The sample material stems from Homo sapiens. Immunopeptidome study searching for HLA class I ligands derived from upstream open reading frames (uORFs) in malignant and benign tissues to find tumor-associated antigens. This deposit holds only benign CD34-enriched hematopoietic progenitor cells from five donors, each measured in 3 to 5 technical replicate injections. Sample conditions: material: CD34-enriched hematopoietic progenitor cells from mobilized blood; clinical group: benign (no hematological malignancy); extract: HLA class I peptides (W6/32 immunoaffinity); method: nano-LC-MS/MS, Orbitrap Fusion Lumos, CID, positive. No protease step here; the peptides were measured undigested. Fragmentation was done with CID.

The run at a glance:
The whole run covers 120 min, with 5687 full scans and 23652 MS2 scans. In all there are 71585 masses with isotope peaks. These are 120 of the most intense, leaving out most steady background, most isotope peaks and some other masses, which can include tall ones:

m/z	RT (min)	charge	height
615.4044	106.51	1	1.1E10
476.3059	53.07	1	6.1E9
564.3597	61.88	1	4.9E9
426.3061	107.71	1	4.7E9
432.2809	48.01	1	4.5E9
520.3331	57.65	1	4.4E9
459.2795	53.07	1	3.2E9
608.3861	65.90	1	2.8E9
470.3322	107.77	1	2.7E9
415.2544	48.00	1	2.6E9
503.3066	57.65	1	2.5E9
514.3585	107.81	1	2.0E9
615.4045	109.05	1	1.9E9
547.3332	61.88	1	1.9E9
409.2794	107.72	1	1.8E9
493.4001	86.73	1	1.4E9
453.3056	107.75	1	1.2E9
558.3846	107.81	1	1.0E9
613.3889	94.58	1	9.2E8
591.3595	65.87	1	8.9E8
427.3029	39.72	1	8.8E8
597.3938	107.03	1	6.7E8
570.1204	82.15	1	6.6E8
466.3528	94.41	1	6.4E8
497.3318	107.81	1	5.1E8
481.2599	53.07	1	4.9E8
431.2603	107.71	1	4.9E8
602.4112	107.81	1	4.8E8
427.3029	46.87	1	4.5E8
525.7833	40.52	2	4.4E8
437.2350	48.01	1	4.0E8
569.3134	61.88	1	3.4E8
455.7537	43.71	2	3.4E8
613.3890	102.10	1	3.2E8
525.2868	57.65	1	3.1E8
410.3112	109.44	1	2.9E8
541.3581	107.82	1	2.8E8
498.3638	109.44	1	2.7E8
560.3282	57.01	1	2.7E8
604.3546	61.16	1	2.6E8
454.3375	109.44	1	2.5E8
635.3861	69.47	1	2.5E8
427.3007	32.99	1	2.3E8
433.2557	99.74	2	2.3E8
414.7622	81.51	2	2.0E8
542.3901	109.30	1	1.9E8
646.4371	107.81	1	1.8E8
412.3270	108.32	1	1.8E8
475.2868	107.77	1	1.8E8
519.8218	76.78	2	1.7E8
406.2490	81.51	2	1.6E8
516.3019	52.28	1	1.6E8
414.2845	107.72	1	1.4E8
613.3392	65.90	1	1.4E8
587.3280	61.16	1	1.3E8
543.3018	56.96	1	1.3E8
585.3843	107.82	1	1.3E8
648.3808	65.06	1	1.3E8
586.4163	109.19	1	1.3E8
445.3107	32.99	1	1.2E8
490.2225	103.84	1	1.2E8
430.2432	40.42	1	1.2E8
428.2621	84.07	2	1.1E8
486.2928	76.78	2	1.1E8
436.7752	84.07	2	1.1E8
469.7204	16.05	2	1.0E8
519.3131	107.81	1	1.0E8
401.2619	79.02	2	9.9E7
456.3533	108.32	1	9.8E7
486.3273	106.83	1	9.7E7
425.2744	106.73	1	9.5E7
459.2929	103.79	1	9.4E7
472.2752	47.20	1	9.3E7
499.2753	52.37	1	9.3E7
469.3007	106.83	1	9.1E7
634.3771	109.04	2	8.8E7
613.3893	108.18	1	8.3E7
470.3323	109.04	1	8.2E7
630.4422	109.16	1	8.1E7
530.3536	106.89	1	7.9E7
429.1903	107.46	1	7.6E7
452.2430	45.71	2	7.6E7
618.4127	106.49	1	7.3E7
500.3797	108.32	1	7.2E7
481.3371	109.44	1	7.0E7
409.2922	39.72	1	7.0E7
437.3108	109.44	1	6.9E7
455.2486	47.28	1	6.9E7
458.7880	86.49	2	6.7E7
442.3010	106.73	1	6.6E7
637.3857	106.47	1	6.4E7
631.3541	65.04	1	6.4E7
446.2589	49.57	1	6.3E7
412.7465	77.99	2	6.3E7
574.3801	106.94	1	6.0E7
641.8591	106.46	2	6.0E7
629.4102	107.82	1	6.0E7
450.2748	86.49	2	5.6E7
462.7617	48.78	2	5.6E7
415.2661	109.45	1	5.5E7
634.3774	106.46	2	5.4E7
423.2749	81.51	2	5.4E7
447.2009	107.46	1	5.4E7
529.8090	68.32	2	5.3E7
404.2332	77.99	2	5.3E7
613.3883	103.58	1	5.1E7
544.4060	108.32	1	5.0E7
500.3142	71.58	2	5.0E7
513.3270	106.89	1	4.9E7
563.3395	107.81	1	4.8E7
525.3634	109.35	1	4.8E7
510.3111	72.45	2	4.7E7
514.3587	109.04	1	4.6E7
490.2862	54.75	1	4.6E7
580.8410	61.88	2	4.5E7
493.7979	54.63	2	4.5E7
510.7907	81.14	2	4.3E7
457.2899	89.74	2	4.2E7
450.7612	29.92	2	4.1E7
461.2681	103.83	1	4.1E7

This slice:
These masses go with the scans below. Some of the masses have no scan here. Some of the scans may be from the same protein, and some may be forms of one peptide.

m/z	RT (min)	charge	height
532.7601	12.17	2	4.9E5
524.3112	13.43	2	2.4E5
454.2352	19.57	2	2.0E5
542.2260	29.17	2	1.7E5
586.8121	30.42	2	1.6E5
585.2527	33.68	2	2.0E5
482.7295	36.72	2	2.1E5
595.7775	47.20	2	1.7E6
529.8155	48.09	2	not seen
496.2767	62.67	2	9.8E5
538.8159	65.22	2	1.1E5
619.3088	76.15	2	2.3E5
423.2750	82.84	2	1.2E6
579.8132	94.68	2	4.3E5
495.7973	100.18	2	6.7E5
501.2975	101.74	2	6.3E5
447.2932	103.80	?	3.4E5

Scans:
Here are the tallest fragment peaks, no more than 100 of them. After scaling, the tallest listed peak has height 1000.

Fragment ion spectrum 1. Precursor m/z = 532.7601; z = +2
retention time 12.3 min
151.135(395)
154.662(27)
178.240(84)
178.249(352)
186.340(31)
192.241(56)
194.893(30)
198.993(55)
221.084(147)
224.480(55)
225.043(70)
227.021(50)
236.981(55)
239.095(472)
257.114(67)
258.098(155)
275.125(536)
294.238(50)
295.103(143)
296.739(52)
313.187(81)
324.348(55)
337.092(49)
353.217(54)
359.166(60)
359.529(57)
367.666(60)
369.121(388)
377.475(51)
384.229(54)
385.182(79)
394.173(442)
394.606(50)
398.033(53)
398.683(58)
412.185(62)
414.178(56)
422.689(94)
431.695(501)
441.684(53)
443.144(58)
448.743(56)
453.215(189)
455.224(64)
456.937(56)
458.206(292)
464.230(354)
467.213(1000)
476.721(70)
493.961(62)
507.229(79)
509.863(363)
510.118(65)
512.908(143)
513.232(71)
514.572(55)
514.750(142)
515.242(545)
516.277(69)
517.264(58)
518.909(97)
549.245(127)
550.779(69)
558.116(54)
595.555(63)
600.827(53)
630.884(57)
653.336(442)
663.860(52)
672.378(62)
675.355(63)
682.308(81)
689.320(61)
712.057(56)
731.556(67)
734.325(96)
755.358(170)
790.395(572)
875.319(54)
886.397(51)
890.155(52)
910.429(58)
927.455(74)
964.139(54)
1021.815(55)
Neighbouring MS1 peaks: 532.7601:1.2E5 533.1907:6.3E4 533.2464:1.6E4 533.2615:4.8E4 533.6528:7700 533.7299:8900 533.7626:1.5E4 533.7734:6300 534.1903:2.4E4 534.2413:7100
Proposed peptides:
#1 HHHHGQQAL, 99%
Explained peaks: y5 = 516.28; y6 = 653.34; y7 = 790.40; y8 = 927.46; y8²⁺ = 464.23; b2 = 275.13; b3 = 412.19; b4 = 549.25; b6 = 734.33; b6²⁺ = 367.67; b7²⁺ = 431.70; b8²⁺ = 467.21; y3-H2O = 313.19; y8-NH3 = 910.43; b2-H2O = 257.11; b3-H2O = 394.17; b7-H2O²⁺ = 422.69; b8-H2O²⁺ = 458.21; int. GQQA = 385.18

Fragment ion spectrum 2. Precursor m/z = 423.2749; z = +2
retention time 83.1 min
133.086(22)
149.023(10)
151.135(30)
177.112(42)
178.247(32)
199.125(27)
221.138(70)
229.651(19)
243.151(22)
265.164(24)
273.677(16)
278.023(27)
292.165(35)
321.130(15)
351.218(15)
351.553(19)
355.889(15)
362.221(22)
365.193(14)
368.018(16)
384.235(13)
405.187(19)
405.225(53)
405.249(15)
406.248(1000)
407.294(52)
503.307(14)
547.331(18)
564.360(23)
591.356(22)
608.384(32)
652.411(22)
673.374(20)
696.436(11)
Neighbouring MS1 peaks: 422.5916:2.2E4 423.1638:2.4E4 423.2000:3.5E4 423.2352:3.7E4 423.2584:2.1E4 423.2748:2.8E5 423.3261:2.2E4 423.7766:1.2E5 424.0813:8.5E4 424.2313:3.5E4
Proposed peptides: no reliable match

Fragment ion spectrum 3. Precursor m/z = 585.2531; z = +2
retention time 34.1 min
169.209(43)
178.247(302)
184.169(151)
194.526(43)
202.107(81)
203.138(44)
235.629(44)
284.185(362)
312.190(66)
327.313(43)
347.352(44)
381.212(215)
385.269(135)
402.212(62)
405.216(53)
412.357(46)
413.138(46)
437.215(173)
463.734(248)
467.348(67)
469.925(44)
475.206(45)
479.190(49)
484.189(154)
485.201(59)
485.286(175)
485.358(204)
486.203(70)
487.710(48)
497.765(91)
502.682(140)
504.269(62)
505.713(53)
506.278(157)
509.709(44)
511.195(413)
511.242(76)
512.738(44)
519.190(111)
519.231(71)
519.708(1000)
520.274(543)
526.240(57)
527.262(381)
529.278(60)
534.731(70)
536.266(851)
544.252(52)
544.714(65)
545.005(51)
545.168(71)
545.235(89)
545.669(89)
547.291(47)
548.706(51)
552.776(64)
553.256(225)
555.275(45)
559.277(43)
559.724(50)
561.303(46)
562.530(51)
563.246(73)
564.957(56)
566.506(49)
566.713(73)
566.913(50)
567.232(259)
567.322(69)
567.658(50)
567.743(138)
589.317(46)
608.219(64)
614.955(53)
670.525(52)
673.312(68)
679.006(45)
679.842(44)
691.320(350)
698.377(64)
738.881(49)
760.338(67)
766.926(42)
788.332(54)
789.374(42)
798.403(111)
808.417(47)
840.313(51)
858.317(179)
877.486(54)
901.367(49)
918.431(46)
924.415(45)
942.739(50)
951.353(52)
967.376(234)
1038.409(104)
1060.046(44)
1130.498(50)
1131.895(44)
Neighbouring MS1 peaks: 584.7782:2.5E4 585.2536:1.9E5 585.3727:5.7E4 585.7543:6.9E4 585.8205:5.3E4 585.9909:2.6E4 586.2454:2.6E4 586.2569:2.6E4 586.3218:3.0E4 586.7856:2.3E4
Proposed peptides: no confident match

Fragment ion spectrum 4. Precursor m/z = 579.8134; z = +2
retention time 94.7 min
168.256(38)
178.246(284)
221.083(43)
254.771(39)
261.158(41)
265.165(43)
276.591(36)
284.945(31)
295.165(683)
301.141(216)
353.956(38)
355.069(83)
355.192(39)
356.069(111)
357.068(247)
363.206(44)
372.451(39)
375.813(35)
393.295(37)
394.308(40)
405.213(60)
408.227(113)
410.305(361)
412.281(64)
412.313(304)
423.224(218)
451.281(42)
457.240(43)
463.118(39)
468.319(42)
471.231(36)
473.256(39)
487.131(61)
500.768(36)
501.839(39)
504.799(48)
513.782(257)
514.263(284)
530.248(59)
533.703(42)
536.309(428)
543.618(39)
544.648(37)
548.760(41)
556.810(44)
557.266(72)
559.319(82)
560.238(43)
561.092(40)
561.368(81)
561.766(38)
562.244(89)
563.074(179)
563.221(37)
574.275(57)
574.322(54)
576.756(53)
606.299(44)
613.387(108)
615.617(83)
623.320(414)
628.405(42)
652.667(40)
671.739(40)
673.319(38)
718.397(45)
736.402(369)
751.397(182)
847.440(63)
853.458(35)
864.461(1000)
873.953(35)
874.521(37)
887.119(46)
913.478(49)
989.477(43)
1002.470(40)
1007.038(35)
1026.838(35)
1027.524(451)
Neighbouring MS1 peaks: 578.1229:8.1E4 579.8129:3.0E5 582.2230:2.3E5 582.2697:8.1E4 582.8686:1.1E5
Proposed peptides:
#1 FLFSQLQYL, 99%
Explained peaks: y2 = 295.17; y3 = 423.22; y4 = 536.31; y6 = 751.40; b2 = 261.16; b3 = 408.23; b5 = 623.32; b6 = 736.40; b7 = 864.46; b8 = 1027.52; y3-H2O = 405.21; b6-H2O = 718.40; b7-NH3 = 847.44; int. SQLQ = 457.24

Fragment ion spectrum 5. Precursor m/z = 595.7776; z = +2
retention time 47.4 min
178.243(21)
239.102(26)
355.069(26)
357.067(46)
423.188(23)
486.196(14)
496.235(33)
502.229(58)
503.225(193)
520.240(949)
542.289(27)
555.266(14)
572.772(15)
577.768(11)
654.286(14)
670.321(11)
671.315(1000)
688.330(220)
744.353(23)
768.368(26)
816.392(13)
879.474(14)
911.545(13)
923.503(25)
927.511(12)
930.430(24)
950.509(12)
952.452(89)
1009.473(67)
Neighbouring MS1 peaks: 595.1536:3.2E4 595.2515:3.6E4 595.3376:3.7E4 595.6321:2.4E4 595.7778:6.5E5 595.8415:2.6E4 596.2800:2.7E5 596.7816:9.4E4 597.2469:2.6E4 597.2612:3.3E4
Proposed peptides:
#1 NPYQPAPPSGY, 99%
Explained peaks: y2 = 239.10; y4 = 423.19; y5 = 520.24; y7 = 688.33; y8 = 816.39; b4 = 503.23; b6 = 671.32; b7 = 768.37; b9 = 952.45; b10 = 1009.47; y5-H2O = 502.23; y7-H2O = 670.32; b4-NH3 = 486.20; b6-NH3 = 654.29

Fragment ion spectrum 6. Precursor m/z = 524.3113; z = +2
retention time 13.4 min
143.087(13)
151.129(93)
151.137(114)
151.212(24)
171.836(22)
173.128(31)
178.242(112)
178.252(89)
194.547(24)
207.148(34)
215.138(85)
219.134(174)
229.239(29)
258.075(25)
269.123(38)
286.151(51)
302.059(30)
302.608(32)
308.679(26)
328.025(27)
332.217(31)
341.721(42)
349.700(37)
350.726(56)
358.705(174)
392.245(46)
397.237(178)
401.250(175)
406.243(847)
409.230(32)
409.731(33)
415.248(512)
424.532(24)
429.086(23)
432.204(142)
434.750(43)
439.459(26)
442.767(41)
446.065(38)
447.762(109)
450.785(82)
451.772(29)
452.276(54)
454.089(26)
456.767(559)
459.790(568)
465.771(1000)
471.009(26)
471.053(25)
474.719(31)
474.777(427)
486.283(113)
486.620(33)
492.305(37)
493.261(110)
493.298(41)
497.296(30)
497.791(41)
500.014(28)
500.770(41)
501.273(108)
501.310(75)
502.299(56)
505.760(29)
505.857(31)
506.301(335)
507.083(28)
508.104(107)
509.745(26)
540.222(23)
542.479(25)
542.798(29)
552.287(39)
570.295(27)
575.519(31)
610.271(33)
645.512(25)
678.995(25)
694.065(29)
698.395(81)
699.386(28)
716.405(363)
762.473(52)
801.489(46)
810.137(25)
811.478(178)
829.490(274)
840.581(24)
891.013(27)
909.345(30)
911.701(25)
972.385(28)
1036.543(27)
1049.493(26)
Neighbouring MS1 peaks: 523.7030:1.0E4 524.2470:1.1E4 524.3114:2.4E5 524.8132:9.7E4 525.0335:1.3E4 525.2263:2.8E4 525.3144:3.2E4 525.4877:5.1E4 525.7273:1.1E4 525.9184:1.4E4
Proposed peptides:
#1 ERSKSKITV, 99%
Explained peaks: y2 = 219.13; y3 = 332.22; y7 = 762.47; y8²⁺ = 459.79; b2 = 286.15; b4 = 501.27; b6 = 716.41; b6²⁺ = 358.71; b7 = 829.49; b7²⁺ = 415.25; b8²⁺ = 465.77; y8-H2O²⁺ = 450.79; b2-NH3 = 269.12; b5-H2O = 570.30; b6-H2O = 698.40; b6-H2O²⁺ = 349.70; b7-H2O = 811.48; b7-H2O²⁺ = 406.24; b8-H2O²⁺ = 456.77; a7 = 801.49; int. IT = 215.14

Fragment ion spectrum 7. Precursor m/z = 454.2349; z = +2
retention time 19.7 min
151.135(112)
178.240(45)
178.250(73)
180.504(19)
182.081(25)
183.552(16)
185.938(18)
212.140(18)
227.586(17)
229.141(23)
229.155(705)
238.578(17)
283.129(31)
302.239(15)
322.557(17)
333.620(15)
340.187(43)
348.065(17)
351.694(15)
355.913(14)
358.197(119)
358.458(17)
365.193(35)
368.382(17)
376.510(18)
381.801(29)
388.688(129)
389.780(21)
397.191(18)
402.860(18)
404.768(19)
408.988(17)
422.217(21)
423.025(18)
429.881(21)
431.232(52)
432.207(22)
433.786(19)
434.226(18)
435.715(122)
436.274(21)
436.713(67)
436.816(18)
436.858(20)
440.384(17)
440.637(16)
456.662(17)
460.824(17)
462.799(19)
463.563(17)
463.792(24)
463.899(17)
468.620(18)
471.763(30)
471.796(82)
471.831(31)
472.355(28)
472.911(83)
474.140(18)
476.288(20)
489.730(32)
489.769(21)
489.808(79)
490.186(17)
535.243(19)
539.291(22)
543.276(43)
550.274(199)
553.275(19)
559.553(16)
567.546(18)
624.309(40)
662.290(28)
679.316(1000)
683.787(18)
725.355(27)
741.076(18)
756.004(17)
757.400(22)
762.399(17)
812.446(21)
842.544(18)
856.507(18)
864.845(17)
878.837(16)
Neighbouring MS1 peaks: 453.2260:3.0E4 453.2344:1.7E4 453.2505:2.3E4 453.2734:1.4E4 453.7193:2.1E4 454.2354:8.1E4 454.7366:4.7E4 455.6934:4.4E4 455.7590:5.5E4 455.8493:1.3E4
Proposed peptides:
#1 HVQGQEPL, 98%
Explained peaks: y2 = 229.16; y3 = 358.20; y5 = 543.28; b3 = 365.19; b4 = 422.22; b5 = 550.27; b6 = 679.32; b7²⁺ = 388.69; y3-H2O = 340.19; b6-NH3 = 662.29

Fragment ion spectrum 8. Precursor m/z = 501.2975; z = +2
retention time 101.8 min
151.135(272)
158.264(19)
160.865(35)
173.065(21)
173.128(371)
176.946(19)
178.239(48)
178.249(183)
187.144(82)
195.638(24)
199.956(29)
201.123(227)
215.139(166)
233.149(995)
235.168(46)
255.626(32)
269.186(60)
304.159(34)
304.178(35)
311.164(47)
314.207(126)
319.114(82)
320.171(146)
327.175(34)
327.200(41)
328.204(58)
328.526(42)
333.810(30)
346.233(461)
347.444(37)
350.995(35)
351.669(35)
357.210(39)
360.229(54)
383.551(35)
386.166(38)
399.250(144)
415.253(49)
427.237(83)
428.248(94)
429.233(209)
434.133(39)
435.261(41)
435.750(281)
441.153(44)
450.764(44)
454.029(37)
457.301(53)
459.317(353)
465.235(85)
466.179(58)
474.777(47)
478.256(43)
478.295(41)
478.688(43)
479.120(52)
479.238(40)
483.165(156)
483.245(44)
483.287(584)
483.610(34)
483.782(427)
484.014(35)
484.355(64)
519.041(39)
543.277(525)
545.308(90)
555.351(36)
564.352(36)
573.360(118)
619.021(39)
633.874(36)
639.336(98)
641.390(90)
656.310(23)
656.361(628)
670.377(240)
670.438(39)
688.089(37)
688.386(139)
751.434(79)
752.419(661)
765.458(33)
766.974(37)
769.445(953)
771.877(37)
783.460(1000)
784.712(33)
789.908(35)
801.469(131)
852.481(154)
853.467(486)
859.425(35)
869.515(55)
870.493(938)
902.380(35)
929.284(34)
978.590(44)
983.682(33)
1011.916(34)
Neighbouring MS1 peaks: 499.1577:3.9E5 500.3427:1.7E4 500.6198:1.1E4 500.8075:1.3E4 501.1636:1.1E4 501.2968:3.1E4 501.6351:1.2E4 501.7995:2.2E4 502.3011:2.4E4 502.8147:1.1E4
Proposed peptides:
#1 SLLDNLLTI, 99%
Explained peaks: y2 = 233.15; y3 = 346.23; y4 = 459.32; y5 = 573.36; y6 = 688.39; y7 = 801.47; b2 = 201.12; b3 = 314.21; b4 = 429.23; b5 = 543.28; b6 = 656.36; b7 = 769.45; b8 = 870.49; y2-H2O = 215.14; y5-H2O = 555.35; y6-H2O = 670.38; y7-H2O = 783.46; b6-NH3 = 639.34; b7-H2O = 751.43; b7-NH3 = 752.42; b8-H2O = 852.48; b8-NH3 = 853.47; a2 = 173.13

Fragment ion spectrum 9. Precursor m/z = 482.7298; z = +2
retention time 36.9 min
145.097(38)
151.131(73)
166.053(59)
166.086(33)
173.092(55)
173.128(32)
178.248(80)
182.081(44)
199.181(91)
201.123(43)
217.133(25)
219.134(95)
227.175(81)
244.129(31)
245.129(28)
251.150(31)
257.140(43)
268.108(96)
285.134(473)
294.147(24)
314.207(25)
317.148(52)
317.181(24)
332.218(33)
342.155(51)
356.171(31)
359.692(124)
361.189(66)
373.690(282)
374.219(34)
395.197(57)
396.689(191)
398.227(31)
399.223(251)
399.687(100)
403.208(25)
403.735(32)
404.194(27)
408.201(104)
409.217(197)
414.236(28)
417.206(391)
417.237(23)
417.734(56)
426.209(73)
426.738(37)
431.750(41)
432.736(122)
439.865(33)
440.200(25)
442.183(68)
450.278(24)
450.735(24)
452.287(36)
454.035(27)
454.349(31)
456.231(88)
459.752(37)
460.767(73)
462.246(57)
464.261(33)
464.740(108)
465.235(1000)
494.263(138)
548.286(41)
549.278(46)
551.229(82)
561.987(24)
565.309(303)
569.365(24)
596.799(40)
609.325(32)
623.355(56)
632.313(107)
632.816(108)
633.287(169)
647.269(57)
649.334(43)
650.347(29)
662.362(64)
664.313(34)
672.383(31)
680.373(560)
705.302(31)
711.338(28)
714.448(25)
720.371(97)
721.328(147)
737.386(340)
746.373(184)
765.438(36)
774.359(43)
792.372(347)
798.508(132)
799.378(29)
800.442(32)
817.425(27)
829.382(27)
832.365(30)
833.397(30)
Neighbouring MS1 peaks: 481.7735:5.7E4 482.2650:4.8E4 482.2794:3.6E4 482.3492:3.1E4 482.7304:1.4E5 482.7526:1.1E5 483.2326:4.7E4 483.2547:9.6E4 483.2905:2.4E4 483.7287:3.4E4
Proposed peptides:
#1 TAAGLM(ox)HTF, 90%
Explained peaks: y1 = 166.09; y3 = 404.19; y4 = 551.23; y5 = 664.31; y6 = 721.33; y7 = 792.37; y7²⁺ = 396.69; b2 = 173.09; b3 = 244.13; b5 = 414.24; b8 = 799.38; y7-H2O = 774.36; a2 = 145.10; precursor-CH4SO²⁺ = 450.74
Apparently also in the isolation window: ILSGVVTKM(ox) [z=2] - y1 = 166.05; b2 = 227.18; y2 = 294.15; b3 = 314.21; y3 = 395.20; y4 = 494.26; b6 = 569.37; y7 = 737.39; b8 = 798.51

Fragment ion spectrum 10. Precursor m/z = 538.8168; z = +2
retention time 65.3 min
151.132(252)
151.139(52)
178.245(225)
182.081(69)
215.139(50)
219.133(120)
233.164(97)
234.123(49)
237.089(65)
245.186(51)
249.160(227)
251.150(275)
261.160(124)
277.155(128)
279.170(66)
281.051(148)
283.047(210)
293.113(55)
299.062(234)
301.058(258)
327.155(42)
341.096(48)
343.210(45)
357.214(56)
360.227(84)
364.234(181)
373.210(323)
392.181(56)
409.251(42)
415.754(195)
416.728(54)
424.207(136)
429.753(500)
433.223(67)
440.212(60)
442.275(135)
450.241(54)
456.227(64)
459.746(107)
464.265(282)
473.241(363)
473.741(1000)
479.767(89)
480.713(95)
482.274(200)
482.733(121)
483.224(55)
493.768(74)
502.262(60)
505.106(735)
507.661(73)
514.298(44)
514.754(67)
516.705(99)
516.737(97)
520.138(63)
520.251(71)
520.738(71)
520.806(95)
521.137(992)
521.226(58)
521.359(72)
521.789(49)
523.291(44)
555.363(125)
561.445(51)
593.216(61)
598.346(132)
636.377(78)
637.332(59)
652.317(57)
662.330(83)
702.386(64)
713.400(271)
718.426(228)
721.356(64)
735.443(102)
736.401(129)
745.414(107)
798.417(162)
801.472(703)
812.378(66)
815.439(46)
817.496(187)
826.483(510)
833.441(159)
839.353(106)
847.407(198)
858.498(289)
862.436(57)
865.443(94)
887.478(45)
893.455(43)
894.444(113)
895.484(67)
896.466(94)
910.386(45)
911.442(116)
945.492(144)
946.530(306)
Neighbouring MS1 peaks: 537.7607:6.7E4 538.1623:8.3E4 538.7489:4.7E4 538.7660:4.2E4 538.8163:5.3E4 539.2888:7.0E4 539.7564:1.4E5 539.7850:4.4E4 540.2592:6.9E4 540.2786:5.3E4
Proposed peptides:
#1 IHLPHFISL, 99%
Explained peaks: y2 = 219.13; y6 = 713.40; y7 = 826.48; y8²⁺ = 482.27; b2 = 251.15; b3 = 364.23; b5 = 598.35; b6 = 745.41; b6²⁺ = 373.21; b7 = 858.50; b7²⁺ = 429.75; b8-H2O²⁺ = 464.27
Apparently also in the isolation window: YLDEKLALL [z=2] - y2 = 245.19; b2 = 277.16; b3 = 392.18; b4 = 521.23; y7 = 801.47; b7 = 833.44; b8 = 946.53

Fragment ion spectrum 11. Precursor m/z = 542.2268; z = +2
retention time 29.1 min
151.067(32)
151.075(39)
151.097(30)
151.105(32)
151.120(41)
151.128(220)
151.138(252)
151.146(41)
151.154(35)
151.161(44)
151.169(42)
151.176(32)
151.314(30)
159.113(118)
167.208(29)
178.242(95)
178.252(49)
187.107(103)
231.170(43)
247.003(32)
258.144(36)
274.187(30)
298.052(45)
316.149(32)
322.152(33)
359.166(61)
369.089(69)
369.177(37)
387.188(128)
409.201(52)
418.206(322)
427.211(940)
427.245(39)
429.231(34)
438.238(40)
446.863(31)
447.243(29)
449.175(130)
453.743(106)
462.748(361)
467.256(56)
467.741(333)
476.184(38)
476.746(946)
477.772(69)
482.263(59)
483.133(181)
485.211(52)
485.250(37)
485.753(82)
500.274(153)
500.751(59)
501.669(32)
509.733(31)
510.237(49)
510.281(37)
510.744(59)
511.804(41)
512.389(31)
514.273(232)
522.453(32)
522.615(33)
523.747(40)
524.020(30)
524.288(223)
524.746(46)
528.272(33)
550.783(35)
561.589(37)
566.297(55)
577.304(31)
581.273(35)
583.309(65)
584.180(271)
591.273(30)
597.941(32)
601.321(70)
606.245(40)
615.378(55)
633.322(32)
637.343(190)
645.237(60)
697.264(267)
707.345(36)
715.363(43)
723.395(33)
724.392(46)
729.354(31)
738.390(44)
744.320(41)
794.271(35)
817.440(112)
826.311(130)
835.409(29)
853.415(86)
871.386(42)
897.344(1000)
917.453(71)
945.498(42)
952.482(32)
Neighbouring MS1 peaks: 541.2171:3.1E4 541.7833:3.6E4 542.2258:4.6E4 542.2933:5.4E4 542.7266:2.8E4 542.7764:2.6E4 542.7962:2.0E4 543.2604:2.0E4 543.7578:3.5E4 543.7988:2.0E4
Proposed peptides: no reliable match

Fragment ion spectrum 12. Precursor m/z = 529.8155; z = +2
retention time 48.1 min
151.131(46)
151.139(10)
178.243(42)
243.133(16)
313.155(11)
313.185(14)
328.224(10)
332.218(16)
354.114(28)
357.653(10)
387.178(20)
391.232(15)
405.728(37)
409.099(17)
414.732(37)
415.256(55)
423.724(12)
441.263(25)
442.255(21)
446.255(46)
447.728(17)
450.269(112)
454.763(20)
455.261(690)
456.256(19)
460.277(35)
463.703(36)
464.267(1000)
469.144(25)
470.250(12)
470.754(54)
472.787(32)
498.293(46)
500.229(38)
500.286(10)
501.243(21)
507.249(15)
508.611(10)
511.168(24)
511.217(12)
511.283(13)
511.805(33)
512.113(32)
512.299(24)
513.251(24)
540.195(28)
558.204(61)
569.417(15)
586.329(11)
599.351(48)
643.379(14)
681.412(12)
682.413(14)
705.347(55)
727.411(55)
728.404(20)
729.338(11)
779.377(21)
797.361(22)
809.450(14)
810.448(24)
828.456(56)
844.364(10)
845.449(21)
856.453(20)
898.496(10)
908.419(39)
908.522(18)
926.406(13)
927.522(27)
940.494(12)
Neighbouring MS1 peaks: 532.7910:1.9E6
Proposed peptides:
#1 TRELVQTVL, 85%
#2 something else, 15%
Explained peaks: y3 = 332.22; y4 = 460.28; b4 = 500.29; b5 = 599.35; b6 = 727.41; b7 = 828.46; b7²⁺ = 414.73; b8 = 927.52; b8²⁺ = 464.27; b7-H2O = 810.45; b7-H2O²⁺ = 405.73; b8-H2O²⁺ = 455.26; int. EL = 243.13

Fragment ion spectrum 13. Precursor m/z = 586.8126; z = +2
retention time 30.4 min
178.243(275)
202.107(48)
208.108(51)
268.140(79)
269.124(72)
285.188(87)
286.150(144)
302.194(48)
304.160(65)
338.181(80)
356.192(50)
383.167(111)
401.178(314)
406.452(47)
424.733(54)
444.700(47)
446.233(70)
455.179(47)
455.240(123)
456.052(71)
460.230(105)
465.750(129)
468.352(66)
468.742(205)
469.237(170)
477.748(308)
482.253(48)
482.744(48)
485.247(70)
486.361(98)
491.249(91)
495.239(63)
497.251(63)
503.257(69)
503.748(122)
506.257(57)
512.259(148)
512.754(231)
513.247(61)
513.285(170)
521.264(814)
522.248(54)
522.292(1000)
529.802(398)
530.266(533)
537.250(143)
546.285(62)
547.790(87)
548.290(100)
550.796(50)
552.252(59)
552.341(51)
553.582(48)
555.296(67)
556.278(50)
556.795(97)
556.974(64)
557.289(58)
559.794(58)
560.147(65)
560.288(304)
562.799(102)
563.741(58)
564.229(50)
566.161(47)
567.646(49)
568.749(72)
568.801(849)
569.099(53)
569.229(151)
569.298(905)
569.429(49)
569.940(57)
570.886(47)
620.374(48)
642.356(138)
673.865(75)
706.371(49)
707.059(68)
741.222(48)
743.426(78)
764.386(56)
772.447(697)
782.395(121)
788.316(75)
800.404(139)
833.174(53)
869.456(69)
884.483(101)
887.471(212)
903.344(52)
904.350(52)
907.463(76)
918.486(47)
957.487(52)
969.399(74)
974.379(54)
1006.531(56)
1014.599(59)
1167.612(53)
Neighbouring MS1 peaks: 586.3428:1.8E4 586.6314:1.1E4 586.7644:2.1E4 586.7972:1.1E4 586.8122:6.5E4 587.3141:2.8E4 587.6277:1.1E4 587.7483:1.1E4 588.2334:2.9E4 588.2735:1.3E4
Proposed peptides:
#1 ERDRLFHSL, 99%
Explained peaks: y3 = 356.19; y4 = 503.26; y6 = 772.45; y7 = 887.47; y8²⁺ = 522.29; b2 = 286.15; b3 = 401.18; b7²⁺ = 477.75; b8²⁺ = 521.26; y3-H2O = 338.18; y4-H2O = 485.25; y7-H2O = 869.46; y8-H2O²⁺ = 513.29; b2-H2O = 268.14; b2-NH3 = 269.12; b3-H2O = 383.17; b6-NH3 = 800.40; b7-H2O²⁺ = 468.74; b7-NH3²⁺ = 469.24; b8-H2O²⁺ = 512.26; b8-NH3²⁺ = 512.75

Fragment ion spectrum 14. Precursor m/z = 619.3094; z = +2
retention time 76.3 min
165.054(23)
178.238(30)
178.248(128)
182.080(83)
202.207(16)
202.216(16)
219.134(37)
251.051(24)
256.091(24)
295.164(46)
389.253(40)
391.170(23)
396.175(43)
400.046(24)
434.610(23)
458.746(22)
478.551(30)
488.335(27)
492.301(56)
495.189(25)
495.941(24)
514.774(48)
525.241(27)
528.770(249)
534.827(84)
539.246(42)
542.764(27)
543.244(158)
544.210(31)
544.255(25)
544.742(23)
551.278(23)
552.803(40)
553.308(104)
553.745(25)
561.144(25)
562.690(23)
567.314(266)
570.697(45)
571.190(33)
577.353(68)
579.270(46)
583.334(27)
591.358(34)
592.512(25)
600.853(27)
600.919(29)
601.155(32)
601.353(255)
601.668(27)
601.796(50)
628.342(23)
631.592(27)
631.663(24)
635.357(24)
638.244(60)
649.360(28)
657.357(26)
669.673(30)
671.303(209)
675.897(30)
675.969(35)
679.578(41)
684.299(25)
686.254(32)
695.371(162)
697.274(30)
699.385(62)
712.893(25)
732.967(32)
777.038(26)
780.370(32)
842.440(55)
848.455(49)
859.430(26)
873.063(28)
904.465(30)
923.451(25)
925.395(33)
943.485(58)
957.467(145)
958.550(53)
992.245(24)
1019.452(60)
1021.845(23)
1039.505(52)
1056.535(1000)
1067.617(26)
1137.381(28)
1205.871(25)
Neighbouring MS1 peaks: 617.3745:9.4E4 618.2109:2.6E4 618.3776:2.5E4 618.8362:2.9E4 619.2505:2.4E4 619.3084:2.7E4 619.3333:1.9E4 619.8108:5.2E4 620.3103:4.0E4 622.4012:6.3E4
Proposed peptides:
#1 LPENIQFDVY, 99%
Explained peaks: y1 = 182.08; y3 = 396.18; y4 = 543.24; y5 = 671.30; b5 = 567.31; b6 = 695.37; b7 = 842.44; b8 = 957.47; b9 = 1056.54; b9-NH3 = 1039.51

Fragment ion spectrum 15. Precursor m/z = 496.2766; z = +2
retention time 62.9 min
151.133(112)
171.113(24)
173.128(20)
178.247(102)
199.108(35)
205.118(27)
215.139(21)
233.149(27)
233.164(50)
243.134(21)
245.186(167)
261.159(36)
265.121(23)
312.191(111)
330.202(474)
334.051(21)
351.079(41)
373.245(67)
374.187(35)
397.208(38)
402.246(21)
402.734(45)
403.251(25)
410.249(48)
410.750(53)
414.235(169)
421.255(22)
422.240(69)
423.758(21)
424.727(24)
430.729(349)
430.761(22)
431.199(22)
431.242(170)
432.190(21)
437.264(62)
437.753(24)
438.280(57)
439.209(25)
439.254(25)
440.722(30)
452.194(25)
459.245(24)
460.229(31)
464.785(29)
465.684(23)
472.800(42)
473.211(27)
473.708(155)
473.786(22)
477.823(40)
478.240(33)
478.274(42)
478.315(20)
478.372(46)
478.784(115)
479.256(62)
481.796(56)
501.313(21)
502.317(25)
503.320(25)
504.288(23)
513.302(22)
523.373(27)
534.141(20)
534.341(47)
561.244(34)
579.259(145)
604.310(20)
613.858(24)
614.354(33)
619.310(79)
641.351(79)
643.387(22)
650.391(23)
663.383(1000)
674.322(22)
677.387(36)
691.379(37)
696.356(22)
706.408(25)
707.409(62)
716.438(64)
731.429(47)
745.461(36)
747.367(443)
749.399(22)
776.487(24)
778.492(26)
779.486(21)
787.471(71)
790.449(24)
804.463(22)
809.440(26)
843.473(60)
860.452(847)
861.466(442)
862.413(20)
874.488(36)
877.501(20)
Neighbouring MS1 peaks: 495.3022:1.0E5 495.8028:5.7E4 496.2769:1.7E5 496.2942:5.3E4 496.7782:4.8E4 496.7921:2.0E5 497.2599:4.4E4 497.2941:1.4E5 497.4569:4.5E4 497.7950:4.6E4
Proposed peptides:
#1 GIDKFGEIL, 85%
#2 something else, 15%
Explained peaks: y2 = 245.19; y6 = 706.41; b2 = 171.11; b4 = 414.24; b7 = 747.37; b7²⁺ = 374.19; b8 = 860.45; b8²⁺ = 430.73; b4-NH3 = 397.21; b4-NH3²⁺ = 199.11
Apparently also in the isolation window: GLLHLEPTL [z=2] - y2 = 233.15; y3 = 330.20; b4 = 421.26; y4 = 459.25; b5 = 534.34; b6 = 663.38

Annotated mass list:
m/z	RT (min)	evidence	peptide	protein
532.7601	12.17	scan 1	HHHHGQQAL	DYRK1A
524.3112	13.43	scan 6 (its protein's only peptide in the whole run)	ERSKSKITV	RPL22 (rests on one peptide)
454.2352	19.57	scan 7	HVQGQEPL	PABPC1 (or a close relative)
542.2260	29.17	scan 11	unlabelled	-
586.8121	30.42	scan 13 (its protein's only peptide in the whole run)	ERDRLFHSL	HOOK3 (rests on one peptide)
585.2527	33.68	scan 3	unlabelled	-
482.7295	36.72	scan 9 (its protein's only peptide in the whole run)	TAAGLM(ox)HTF	SEPHS1 (or a close relative) (rests on one peptide)
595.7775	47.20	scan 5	NPYQPAPPSGY	PABPC1
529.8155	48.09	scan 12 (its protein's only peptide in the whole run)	TRELVQTVL	AP1S2 (rests on one peptide)
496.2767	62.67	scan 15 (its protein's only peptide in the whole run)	GIDKFGEIL	ADK (rests on one peptide)
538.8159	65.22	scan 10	IHLPHFISL	CARD8
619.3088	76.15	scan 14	LPENIQFDVY	APPBP2
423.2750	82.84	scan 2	unlabelled	-
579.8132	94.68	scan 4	FLFSQLQYL	NUP205
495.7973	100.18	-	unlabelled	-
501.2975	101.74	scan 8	SLLDNLLTI	RTTN
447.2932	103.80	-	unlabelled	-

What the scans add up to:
- Scans 5 and 7: 2 peptides of Polyadenylate-binding protein 1 (PABPC1, P11940). These scans cover residues 398-408 and 538-545 of its 636 residues. 1 of the peptides could also come from a close relative.